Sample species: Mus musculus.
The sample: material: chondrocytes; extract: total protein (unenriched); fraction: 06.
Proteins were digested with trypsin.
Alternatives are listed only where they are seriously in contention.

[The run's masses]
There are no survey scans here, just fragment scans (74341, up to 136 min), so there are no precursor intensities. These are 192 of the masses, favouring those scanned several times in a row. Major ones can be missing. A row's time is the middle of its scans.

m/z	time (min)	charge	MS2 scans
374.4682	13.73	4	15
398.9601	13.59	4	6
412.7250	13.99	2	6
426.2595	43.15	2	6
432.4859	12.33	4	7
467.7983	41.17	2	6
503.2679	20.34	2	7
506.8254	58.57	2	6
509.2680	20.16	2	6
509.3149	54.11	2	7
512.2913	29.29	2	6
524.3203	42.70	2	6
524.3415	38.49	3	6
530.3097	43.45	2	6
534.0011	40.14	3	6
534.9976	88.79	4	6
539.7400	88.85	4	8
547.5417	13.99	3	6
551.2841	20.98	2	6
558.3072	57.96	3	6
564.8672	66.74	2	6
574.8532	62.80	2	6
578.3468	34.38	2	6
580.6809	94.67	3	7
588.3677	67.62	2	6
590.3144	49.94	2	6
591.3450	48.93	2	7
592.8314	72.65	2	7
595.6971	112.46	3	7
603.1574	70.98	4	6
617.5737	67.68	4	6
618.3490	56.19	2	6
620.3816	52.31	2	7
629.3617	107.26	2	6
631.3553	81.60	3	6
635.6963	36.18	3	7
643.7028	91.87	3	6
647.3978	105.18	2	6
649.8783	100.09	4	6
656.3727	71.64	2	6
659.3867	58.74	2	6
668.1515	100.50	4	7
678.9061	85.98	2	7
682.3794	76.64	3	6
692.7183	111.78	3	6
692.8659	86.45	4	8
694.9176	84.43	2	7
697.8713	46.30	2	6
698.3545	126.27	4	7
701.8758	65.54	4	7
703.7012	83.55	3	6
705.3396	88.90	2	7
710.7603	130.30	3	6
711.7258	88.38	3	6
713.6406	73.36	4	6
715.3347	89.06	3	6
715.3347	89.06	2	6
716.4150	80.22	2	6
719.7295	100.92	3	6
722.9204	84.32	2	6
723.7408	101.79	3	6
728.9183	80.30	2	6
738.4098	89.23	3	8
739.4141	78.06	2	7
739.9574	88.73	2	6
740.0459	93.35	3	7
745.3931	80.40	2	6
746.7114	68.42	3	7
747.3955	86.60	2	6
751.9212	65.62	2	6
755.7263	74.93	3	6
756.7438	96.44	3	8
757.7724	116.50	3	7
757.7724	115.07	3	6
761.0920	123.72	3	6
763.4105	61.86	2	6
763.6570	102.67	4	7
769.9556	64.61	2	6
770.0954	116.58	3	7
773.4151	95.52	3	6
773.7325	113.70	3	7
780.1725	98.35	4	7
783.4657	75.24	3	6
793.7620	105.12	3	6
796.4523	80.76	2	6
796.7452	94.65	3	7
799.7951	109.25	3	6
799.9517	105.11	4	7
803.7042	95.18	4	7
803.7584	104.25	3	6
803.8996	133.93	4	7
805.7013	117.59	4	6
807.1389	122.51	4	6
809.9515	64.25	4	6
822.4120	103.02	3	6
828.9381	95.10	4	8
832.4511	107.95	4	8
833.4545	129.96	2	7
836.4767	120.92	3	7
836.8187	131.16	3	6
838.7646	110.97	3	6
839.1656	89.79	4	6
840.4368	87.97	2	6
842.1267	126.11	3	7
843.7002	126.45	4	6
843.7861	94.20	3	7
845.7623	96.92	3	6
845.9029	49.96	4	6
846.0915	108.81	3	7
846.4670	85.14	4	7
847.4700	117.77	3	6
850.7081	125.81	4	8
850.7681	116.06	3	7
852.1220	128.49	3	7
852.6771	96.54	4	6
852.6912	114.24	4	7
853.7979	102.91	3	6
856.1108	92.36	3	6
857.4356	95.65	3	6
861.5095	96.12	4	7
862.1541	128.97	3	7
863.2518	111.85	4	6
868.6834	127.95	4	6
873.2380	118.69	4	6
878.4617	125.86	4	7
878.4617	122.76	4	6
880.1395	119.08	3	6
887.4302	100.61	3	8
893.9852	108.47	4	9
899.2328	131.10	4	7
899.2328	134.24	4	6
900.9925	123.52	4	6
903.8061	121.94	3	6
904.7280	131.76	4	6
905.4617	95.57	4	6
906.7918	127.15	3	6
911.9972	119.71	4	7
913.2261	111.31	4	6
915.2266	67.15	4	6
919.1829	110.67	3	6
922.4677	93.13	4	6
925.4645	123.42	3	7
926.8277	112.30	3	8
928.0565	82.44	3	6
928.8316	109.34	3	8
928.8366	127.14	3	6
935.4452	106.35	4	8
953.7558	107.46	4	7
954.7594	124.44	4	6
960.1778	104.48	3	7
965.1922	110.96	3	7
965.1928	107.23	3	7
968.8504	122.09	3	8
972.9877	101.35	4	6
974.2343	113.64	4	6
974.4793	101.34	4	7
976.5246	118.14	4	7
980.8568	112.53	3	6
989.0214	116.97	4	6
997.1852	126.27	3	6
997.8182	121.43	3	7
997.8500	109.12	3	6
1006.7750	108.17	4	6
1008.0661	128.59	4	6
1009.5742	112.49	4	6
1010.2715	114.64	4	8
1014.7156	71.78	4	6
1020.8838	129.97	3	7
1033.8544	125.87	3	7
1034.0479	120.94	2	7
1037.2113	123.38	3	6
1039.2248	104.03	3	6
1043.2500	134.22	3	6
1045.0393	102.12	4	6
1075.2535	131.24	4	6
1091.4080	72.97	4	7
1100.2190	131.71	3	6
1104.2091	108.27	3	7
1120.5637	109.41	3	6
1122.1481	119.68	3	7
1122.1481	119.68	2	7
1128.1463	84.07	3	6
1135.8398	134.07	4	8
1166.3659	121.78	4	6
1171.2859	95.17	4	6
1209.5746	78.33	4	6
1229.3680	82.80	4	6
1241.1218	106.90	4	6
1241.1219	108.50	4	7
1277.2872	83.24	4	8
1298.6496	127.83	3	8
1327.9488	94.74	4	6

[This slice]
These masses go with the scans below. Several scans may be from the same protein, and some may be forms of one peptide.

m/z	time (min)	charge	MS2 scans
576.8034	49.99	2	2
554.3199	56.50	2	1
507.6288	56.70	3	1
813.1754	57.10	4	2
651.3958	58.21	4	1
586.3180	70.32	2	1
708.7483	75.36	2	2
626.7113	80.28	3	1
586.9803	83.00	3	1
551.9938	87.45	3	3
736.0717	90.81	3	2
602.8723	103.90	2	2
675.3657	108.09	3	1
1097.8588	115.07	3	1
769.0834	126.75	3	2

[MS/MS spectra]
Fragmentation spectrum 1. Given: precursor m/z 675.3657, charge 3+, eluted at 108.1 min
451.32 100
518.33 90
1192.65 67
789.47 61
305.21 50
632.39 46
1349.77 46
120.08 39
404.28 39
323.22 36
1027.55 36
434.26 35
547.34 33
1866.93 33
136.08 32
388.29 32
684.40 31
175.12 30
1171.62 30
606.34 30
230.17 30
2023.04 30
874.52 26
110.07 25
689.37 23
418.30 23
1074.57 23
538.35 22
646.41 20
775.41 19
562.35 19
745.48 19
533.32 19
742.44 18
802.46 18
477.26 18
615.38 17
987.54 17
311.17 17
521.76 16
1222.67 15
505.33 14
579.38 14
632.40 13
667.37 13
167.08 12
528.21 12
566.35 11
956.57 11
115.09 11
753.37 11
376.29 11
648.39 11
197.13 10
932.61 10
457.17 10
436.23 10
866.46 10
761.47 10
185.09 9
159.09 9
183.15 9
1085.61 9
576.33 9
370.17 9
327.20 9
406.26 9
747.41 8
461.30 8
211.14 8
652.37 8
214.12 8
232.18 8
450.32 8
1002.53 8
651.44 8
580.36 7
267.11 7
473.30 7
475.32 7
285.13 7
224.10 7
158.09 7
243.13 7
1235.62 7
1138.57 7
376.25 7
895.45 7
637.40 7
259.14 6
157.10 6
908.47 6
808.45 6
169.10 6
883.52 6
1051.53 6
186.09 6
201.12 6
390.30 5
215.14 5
Peak annotations:
120.08 imm F
158.09 y1-NH3
175.12 y1
305.21 cleaved tag
406.26 a1
434.26 b1
436.23 y3
547.34 b2
606.34 y5
648.39 a3
689.37 y6-CH4SO
753.37 y6
761.47 a4
789.47 b4
802.46 y7-CH4SO
866.46 y7
987.54 y9-CH4SO
1051.53 y9
1074.57 y10-CH4SO
1138.57 y10
1171.62 y11-CH4SO
1235.62 y11
Proposed peptides:
  (+304.21)-EIELPSGQLM(+15.99)GLFNR - 0.99

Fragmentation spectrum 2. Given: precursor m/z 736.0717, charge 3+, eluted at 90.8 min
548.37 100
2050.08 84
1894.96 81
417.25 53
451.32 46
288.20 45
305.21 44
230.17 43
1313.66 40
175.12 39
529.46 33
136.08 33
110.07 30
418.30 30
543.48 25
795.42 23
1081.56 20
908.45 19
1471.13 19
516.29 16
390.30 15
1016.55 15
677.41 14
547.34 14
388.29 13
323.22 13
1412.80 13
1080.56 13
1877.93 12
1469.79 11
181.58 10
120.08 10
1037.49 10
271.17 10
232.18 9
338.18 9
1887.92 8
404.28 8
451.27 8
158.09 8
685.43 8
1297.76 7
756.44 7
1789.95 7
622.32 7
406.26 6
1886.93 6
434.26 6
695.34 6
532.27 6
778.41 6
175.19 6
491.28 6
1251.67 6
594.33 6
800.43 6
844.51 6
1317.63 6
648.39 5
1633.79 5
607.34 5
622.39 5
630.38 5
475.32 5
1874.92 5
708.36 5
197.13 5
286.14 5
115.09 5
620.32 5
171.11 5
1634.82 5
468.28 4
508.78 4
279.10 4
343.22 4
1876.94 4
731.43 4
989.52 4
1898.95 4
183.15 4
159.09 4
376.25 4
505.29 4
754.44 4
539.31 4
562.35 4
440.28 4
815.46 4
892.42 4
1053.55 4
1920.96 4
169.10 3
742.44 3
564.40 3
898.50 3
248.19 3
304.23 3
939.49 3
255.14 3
Peak annotations:
120.08 imm F
136.08 imm Y
158.09 y1-NH3
175.12 y1
271.17 y2-NH3
288.20 y2
305.21 cleaved tag
390.30 a1
417.25 y3
418.30 b1
475.32 b2
532.27 y4
622.39 b3
695.34 y5
756.44 b8^2
908.45 y7
1016.55 b12^2
1037.49 y8
1412.80 b7
1469.79 y9
1789.95 b10
Proposed peptides:
  (+304.21)-LGFDK(+304.21)ENVYDELR - 0.99
Likely co-fragmented peptide: (+304.21)-IETM(+15.99)LGDVAVAVHPK(+304.21)/3 at m/z 735.42, with y1 451.32, b2 547.34, y2 548.37, b3 648.39, y3 685.43, b4 795.42, b7 1080.56

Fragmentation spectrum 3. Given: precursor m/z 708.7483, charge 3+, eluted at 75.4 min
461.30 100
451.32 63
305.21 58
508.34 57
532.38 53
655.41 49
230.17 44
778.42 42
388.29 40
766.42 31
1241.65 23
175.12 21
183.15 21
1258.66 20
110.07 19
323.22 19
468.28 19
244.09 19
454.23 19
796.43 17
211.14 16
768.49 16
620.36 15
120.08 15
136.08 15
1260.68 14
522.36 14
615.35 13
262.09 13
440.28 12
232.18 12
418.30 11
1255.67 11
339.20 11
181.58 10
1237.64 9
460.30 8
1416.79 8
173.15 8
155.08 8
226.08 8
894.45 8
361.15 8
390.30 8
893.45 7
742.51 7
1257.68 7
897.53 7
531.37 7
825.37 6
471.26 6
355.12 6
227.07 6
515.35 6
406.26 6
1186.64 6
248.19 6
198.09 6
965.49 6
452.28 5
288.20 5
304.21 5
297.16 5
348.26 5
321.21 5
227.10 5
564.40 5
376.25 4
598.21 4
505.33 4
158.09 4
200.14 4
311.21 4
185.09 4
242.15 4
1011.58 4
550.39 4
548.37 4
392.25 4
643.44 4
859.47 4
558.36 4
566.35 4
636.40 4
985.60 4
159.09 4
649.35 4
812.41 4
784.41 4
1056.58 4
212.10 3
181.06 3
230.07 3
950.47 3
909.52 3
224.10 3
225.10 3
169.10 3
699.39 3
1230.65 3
Peak annotations:
120.08 imm F
305.21 cleaved tag
339.20 int PLQ
451.32 y1
454.23 int PLQD
508.34 y2
515.35 b2-NH3
532.38 b2
643.44 int K(+304.21)PL
655.41 y3
742.51 b4
768.49 y4
897.53 y5
985.60 b6
1011.58 y6
1237.64 y8-NH3
Proposed peptides:
  VK(+304.21)PLQDQNELFGK(+304.21) - 0.99

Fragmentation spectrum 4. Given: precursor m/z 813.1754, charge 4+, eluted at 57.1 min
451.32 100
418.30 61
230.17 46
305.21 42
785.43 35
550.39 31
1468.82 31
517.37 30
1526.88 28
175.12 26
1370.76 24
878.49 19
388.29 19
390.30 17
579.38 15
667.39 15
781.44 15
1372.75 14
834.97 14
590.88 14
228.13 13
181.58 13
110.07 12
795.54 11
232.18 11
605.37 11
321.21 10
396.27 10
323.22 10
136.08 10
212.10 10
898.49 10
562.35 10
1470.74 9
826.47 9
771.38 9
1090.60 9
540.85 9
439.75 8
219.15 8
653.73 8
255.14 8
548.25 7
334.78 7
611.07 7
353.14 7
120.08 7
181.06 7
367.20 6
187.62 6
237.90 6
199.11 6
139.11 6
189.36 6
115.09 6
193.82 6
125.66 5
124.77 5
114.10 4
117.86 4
Peak annotations:
305.21 cleaved tag
439.75 y5^2
451.32 y1
540.85 b4^2
562.35 y2-H2O
605.37 b5^2
667.39 y3
781.44 y4
785.43 b9^2
834.97 b10^2
878.49 y5
1468.82 b8
Proposed peptides:
  (+304.21)-TIEK(+304.21)ESGDTVQEETSEPNSEK(+304.21) - 0.90

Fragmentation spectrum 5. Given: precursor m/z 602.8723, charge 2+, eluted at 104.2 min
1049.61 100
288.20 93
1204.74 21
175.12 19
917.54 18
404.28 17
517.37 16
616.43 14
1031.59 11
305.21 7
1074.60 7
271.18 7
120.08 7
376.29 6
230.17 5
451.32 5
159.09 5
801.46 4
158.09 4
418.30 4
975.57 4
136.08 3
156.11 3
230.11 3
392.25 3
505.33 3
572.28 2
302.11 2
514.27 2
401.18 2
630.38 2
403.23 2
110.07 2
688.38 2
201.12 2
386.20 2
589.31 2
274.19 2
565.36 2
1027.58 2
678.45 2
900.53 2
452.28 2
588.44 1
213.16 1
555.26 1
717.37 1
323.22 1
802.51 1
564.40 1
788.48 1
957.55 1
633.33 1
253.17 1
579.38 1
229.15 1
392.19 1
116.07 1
Peak annotations:
158.09 y1-NH3
159.09 imm W
175.12 y1
213.16 int LV
271.18 y2-NH3
288.20 y2
302.11 int WD
305.21 cleaved tag
376.29 a1
386.20 y3-NH3
401.18 int VWD
403.23 y3
404.28 b1
514.27 int LVWD
517.37 b2
572.28 y4-NH3
588.44 a3
589.31 y4
616.43 b3
688.38 y5
801.46 y6
802.51 b4
917.54 b5
1204.74 prec
Proposed peptides:
  (+304.21)-VLVWDLR - 0.99

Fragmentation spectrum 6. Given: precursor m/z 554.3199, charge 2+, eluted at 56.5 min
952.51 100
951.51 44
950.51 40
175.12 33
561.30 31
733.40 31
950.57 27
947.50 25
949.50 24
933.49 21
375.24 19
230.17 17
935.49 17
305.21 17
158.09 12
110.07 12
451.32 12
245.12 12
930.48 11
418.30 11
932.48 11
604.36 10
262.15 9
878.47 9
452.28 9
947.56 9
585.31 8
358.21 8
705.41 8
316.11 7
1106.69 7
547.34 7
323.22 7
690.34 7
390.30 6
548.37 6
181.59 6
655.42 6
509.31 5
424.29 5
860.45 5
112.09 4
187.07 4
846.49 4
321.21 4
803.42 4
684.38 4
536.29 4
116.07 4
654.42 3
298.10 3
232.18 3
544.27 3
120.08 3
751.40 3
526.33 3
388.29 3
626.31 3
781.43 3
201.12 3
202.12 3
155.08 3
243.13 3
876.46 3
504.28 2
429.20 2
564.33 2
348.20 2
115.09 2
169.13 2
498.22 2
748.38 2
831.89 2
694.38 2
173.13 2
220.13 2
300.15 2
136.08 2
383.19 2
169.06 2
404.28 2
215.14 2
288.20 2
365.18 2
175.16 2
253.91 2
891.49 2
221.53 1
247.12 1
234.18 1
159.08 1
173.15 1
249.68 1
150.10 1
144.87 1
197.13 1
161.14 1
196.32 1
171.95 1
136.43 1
Peak annotations:
112.09 imm R-NH3
158.09 y1-NH3
175.12 y1
245.12 y2-NH3
262.15 y2
298.10 int EGE-H2O
300.15 int GEI
305.21 cleaved tag
316.11 int EGE
358.21 y3-NH3
375.24 y3
390.30 a1
418.30 b1
429.20 int EGEI
504.28 y4
544.27 y5-NH3
547.34 b2
561.30 y5
604.36 b3
690.34 y6
705.41 a4
733.40 b4
846.49 b5
Proposed peptides:
  (+304.21)-LEGEISR - 0.60
  (+304.21)-LEGELSR - 0.40
These differ only by I and L, which have the same mass.

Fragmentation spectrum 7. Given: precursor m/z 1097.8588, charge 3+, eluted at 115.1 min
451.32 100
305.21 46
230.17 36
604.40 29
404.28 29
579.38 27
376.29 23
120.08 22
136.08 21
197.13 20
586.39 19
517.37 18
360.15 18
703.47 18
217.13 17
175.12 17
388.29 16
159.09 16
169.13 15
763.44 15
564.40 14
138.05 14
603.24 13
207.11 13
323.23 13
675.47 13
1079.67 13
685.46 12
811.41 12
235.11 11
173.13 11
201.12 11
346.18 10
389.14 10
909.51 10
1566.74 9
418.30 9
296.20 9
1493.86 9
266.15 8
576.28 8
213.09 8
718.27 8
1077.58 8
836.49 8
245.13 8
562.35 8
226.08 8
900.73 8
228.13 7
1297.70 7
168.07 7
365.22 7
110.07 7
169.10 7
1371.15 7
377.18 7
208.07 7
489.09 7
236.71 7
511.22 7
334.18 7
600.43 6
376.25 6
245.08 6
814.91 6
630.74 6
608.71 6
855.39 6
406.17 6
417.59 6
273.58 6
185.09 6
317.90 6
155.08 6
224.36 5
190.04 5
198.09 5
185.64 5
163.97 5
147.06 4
Peak annotations: nothing assigned
Proposed peptides: no confident match

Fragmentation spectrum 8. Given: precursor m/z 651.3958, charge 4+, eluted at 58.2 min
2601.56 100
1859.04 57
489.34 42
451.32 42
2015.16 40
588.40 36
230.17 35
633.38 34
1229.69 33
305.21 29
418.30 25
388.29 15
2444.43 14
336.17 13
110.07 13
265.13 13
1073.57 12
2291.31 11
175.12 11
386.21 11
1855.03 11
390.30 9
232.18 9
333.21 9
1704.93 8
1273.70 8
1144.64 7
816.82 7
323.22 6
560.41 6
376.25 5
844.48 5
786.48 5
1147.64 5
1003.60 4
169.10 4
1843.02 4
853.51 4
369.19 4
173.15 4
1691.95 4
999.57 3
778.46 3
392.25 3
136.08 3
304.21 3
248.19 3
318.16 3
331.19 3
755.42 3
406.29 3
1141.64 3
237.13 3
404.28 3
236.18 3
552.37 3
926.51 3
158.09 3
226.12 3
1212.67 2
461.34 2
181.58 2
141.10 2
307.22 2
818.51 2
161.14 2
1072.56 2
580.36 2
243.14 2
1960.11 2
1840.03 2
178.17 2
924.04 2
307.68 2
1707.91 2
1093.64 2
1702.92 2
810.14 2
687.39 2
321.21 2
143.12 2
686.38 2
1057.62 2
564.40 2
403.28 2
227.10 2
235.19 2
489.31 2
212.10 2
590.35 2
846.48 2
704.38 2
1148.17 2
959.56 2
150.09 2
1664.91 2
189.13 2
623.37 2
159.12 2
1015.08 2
Peak annotations:
158.09 y1-NH3
175.12 y1
226.12 int PAG
305.21 cleaved tag
369.19 y3-NH3
386.21 y3
390.30 a1
418.30 b1
461.34 a2
489.34 b2
560.41 a3
588.40 b3
786.48 int PAGQK(+304.21)
818.51 y4
844.48 int PENAK(+304.21)
924.04 y11^2
959.56 y12^2
999.57 y13-NH3^2
1003.60 y6
1057.62 y14^2
1212.67 y8-NH3
1229.69 y8
2015.16 y13
Proposed peptides:
  (+304.21)-LAVPAGQK(+304.21)PENAK(+304.21)PNR - 0.99

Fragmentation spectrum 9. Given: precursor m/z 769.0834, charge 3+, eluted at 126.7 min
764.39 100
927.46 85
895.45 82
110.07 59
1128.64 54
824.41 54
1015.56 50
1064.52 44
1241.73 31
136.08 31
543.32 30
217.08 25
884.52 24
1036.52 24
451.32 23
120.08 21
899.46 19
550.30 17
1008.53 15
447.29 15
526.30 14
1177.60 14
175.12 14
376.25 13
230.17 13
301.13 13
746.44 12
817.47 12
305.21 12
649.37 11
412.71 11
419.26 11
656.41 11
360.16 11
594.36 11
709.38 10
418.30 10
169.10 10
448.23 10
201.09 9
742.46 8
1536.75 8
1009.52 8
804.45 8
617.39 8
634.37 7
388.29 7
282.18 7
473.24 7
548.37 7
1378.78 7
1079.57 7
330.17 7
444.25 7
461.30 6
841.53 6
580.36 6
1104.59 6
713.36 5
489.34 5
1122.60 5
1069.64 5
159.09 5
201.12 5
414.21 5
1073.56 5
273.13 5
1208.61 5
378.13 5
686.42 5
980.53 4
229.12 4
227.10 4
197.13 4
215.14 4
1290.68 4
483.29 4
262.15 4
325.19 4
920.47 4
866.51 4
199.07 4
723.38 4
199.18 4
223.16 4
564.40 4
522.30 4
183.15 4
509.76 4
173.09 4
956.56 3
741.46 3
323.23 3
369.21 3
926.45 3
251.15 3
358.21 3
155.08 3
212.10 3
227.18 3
Peak annotations:
110.07 imm H
136.08 imm Y
169.10 int PA
175.12 y1
199.18 int LI-CO
201.12 int IS
223.16 int HL-CO
227.18 int LI
229.12 int DL
251.15 int HL
262.15 y2
273.13 int YH-CO
282.18 int IPA
301.13 int YH
305.21 cleaved tag
358.21 y3-NH3
360.16 int IMD
369.21 int PAIS
414.21 int YHL
419.26 b1
473.24 int LIMD
522.30 a2
526.30 y5-NH3
543.32 y5
550.30 b2
649.37 b3
656.41 y6
764.39 b4
866.51 y8-H2O
884.52 y8
899.46 a5
927.46 b5
1015.56 y9
1036.52 a6
1064.52 b6
1128.64 y10
1177.60 b7
1241.73 y11
1290.68 b8
1378.78 y12
1536.75 b10
Proposed peptides:
  (+304.21)-NMVDYHLIMDLIPAISR - 0.99

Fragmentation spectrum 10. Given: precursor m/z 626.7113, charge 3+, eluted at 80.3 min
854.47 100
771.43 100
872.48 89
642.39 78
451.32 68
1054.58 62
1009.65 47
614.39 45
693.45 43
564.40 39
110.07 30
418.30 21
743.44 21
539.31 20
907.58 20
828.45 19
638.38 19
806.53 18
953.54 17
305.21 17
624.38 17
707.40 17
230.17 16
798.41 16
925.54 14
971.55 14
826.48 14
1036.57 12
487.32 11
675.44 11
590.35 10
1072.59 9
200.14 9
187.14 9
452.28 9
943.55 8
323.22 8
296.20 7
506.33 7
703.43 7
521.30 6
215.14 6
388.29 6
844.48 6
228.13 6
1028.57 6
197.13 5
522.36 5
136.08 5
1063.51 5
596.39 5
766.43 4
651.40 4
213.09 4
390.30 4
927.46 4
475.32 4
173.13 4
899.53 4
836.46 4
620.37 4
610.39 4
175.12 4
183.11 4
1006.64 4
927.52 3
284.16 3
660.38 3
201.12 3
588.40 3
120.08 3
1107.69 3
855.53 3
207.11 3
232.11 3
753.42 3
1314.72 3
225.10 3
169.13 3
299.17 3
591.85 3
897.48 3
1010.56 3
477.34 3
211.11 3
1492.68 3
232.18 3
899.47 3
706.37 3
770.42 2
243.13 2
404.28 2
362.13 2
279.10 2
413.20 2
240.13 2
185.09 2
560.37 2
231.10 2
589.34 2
Peak annotations:
110.07 imm H
173.13 int TV-CO
183.11 int TV-H2O
187.14 int TI-CO
197.13 int TI-H2O
201.12 int TV
213.09 int ET-H2O
215.14 int TI
225.10 int SH
231.10 int ET
243.13 int IE
305.21 cleaved tag
390.30 a1
418.30 b1
451.32 y1
477.34 a2
487.32 b2-H2O
564.40 y2
614.39 a3
624.38 b3-H2O
642.39 b3
675.44 y3-H2O
693.45 y3
743.44 a4
753.42 b4-H2O
771.43 b4
806.53 y4
844.48 a5
854.47 b5-H2O
872.48 b5
907.58 y5
943.55 a6
953.54 b6-H2O
971.55 b6
1006.64 y6
1054.58 b7-H2O
1072.59 b7
1107.69 y7
1314.72 b9
Proposed peptides:
  (+304.21)-LSHETVTIELK(+304.21) - 0.99

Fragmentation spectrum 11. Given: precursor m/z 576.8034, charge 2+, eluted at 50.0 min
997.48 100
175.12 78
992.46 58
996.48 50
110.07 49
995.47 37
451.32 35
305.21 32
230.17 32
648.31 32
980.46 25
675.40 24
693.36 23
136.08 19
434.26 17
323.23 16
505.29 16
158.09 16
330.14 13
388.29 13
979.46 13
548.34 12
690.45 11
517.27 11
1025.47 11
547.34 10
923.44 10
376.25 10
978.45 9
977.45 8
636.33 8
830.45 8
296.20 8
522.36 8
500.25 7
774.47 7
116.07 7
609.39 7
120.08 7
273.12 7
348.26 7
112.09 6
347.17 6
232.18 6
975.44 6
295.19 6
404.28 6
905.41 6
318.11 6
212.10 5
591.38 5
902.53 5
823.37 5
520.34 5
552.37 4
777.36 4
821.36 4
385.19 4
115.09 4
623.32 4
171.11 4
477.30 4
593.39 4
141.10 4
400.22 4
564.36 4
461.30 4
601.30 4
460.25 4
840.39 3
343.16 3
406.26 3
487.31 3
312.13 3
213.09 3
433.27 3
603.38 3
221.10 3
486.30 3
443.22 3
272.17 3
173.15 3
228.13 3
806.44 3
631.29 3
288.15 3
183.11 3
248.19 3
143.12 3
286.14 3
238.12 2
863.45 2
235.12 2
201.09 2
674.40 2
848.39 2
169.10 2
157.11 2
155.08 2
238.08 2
Peak annotations:
112.09 imm R-NH3
157.11 y1-H2O
158.09 y1-NH3
175.12 y1
228.13 int GLG
273.12 y2-NH3
286.14 int LGD
305.21 cleaved tag
318.11 int EMG
330.14 y3-NH3
343.16 int GLGD
347.17 y3
348.26 a1
376.25 b1
443.22 y4-NH3
460.25 y4
477.30 a2
500.25 y5-NH3
505.29 b2
517.27 y5
631.29 y6-NH3
636.33 b3
648.31 y6
693.36 b4
777.36 y7
806.44 b5
863.45 b6
Proposed peptides:
  (+304.21)-AEMGLGDR - 0.99

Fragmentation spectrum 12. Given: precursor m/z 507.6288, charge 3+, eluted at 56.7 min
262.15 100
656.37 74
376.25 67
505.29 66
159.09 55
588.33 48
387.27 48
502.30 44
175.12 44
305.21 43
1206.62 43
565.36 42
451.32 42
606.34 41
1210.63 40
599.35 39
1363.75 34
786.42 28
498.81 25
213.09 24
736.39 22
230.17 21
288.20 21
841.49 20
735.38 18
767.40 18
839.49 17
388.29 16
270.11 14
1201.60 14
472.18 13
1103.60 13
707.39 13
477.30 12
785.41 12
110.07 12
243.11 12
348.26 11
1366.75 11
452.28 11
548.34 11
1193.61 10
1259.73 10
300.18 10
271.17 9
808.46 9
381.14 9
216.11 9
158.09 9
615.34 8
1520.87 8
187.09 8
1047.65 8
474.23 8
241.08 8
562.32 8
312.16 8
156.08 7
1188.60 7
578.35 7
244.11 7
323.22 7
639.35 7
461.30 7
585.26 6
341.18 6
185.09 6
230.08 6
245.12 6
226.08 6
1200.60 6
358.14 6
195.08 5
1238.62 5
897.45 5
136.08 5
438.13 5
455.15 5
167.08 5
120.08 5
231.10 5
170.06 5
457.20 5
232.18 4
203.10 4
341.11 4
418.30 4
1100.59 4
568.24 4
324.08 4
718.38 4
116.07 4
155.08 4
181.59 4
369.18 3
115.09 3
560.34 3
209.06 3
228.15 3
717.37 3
Peak annotations:
120.08 imm F
136.08 imm Y
158.09 y1-NH3
175.12 y1
245.12 y2-NH3
262.15 y2
305.21 cleaved tag
452.28 b1
457.20 y4-NH3
474.23 y4
615.34 b2
1047.65 b3
1259.73 b5
1520.87 prec
Proposed peptides:
  (+304.21)-FYK(+304.21)PDSR - 0.55

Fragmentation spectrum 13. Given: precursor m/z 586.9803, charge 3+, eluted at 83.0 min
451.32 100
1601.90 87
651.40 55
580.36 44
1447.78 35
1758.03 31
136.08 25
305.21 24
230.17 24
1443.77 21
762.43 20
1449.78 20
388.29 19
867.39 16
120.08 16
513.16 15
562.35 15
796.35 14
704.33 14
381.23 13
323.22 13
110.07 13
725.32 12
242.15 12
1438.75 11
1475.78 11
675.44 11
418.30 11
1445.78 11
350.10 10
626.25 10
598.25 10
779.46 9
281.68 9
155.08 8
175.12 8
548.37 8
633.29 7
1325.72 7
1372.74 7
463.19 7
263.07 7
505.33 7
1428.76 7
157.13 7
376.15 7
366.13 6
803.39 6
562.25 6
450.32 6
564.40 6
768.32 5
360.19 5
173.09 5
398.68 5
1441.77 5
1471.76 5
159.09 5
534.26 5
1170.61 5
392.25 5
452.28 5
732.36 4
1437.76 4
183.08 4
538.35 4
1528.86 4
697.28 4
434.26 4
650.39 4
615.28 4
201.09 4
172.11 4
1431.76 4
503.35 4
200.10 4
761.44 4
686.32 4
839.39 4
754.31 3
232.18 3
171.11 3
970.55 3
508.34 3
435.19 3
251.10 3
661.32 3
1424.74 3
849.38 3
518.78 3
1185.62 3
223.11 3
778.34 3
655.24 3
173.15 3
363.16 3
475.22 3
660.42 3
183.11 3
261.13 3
Peak annotations:
136.08 imm Y
223.11 a2
242.15 int VAA
251.10 b2
281.68 y2-H2O^2
305.21 cleaved tag
350.10 int SDM(+15.99)
360.19 int M(+15.99)IV
366.13 b3
376.15 int DM(+15.99)I
381.23 y4-H2O^2
451.32 y1
463.19 int SDM(+15.99)I
475.22 int DM(+15.99)IV
513.16 b4
562.25 b5-CH4SO
562.35 y2-H2O
580.36 y2
598.25 a5
626.25 b5
651.40 y3
661.32 b6-CH4SO
725.32 b6
732.36 b7-CH4SO
761.44 y4-H2O
762.43 y4-NH3
778.34 b7-H2O
779.46 y4
796.35 b7
803.39 b8-CH4SO
839.39 a8
849.38 b8-H2O
867.39 b8
Proposed peptides:
  YSDM(+15.99)IVAAIQAEK(+304.21) - 0.99

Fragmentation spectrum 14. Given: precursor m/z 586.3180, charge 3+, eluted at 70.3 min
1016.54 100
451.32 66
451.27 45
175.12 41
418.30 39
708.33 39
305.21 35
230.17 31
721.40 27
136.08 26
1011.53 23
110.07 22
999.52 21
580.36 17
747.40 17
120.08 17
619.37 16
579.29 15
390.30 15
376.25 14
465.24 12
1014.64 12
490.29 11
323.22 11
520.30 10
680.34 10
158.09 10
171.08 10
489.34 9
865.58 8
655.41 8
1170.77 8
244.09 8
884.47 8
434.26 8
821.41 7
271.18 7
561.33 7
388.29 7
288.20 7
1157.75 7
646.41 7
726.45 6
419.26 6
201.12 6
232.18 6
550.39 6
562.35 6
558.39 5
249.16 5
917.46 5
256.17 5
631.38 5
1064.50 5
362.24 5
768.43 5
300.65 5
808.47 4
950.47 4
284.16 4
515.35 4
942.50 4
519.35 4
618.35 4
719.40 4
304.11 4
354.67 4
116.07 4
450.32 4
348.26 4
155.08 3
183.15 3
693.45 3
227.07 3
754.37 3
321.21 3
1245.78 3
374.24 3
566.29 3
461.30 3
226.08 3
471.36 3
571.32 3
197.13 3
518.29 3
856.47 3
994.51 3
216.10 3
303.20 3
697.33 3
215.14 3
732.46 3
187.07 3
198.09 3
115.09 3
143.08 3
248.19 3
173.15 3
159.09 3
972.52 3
Peak annotations:
305.21 cleaved tag
451.32 y1
465.24 b1
562.35 y2-H2O
579.29 b2
580.36 y2
680.34 a3
693.45 y3
708.33 b3
808.47 y4
821.41 b4
1064.50 b6
Proposed peptides:
  (+304.21)-C(+57.02)NELQDIEK(+304.21) - 0.99

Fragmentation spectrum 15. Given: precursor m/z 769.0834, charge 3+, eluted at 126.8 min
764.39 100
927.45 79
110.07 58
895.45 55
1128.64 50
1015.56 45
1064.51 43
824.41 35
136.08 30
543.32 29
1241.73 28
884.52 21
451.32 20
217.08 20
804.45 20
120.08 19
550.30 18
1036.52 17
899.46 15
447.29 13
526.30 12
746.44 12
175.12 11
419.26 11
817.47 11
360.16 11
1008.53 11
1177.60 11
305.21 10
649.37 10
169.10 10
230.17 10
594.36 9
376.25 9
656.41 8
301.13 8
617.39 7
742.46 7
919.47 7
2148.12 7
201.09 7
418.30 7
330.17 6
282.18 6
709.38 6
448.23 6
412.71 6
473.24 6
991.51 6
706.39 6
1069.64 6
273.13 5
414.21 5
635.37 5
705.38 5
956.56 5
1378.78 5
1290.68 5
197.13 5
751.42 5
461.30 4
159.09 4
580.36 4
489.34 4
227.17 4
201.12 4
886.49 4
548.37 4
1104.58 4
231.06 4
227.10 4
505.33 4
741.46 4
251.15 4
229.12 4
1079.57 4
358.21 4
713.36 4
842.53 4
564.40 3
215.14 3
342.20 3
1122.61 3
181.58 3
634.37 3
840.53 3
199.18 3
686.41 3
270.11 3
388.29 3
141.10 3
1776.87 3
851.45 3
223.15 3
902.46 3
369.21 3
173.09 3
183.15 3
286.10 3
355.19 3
The same precursor as scan 9 and at about the same time. Shared peaks include that scan's y1, y5, y6, y8, y9, y10, y11 and y12.
Peak annotations:
110.07 imm H
136.08 imm Y
141.10 int PA-CO
169.10 int PA
175.12 y1
199.18 int LI-CO
201.12 int IS
223.15 int HL-CO
227.17 int LI
229.12 int DL
251.15 int HL
273.13 int YH-CO
282.18 int IPA
301.13 int YH
305.21 cleaved tag
342.20 int DLI
358.21 y3-NH3
360.16 int IMD
369.21 int PAIS
414.21 int YHL
419.26 b1
473.24 int LIMD
526.30 y5-NH3
543.32 y5
550.30 b2
649.37 b3
656.41 y6
764.39 b4
884.52 y8
899.46 a5
927.45 b5
1015.56 y9
1036.52 a6
1064.51 b6
1128.64 y10
1177.60 b7
1241.73 y11
1290.68 b8
1378.78 y12
Proposed peptides:
  (+304.21)-NMVDYHLIMDLIPAISR - 0.99

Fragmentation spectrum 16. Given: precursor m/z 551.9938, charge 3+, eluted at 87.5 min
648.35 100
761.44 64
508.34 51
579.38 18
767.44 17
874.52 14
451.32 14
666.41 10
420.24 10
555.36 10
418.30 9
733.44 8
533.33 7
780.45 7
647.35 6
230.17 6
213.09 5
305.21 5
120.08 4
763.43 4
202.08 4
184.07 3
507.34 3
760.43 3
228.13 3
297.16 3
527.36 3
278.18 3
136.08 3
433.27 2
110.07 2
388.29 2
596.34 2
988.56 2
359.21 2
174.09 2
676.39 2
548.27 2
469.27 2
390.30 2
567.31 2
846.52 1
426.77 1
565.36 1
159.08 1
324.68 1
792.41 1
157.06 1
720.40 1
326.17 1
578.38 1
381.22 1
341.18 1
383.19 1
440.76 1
Peak annotations:
159.08 int SA
174.09 int NS-CO
184.07 int NS-H2O
202.08 int NS
228.13 int LN
305.21 cleaved tag
420.24 b1
451.32 y1
508.34 y2
533.33 b2
579.38 y3
648.35 b3
666.41 y4
733.44 a4
761.44 b4
763.43 y5-NH3
780.45 y5
846.52 a5
874.52 b5
988.56 b6
Proposed peptides:
  (+304.21)-DIDILNSAGK(+304.21) - 0.99

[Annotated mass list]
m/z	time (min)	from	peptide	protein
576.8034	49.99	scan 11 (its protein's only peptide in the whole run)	(+304.21)-AEMGLGDR	Slc20a1 (rests on one peptide)
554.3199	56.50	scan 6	(+304.21)-LEGEISR (I or L uncertain)	Nat10 (or a close relative)
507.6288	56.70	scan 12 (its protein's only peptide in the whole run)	(+304.21)-FYK(+304.21)PDSR (uncertain)	Mrpl3, if the peptide is right (rests on one peptide)
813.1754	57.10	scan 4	(+304.21)-TIEK(+304.21)ESGDTVQEETSEPNSEK(+304.21)	Pak1ip1
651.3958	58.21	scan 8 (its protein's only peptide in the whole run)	(+304.21)-LAVPAGQK(+304.21)PENAK(+304.21)PNR	Slc38a10 (rests on one peptide)
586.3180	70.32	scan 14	(+304.21)-C(+57.02)NELQDIEK(+304.21)	Smarca5 (or a close relative)
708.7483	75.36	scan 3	VK(+304.21)PLQDQNELFGK(+304.21)	Sf3a3
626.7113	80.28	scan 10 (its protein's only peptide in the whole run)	(+304.21)-LSHETVTIELK(+304.21)	Snrpd1 (rests on one peptide)
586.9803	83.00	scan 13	YSDM(+15.99)IVAAIQAEK(+304.21)	H1-0
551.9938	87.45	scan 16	(+304.21)-DIDILNSAGK(+304.21)	Smarca5
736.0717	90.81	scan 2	(+304.21)-LGFDK(+304.21)ENVYDELR	Smarca5
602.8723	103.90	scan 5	(+304.21)-VLVWDLR	Bub3
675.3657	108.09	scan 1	(+304.21)-EIELPSGQLM(+15.99)GLFNR	Nat10
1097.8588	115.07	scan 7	unknown	-
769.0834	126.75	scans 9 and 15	(+304.21)-NMVDYHLIMDLIPAISR	Nat10

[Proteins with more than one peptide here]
- Scans 1, 6, 9 and 15: 3 peptides of RNA cytidine acetyltransferase (Nat10, Q8K224). These scans cover residues 581-587, 831-847 and 883-897 of its 1024 residues. 1 of the peptides could also come from a close relative.
- Scans 2, 14 and 16: 3 peptides of SWI/SNF-related matrix-associated actin-dependent regulator of chromatin subfamily A member 5 (Smarca5, Q91ZW3). These scans cover residues 430-439, 890-898 and 961-973 of its 1051 residues. 1 of the peptides could also come from a close relative.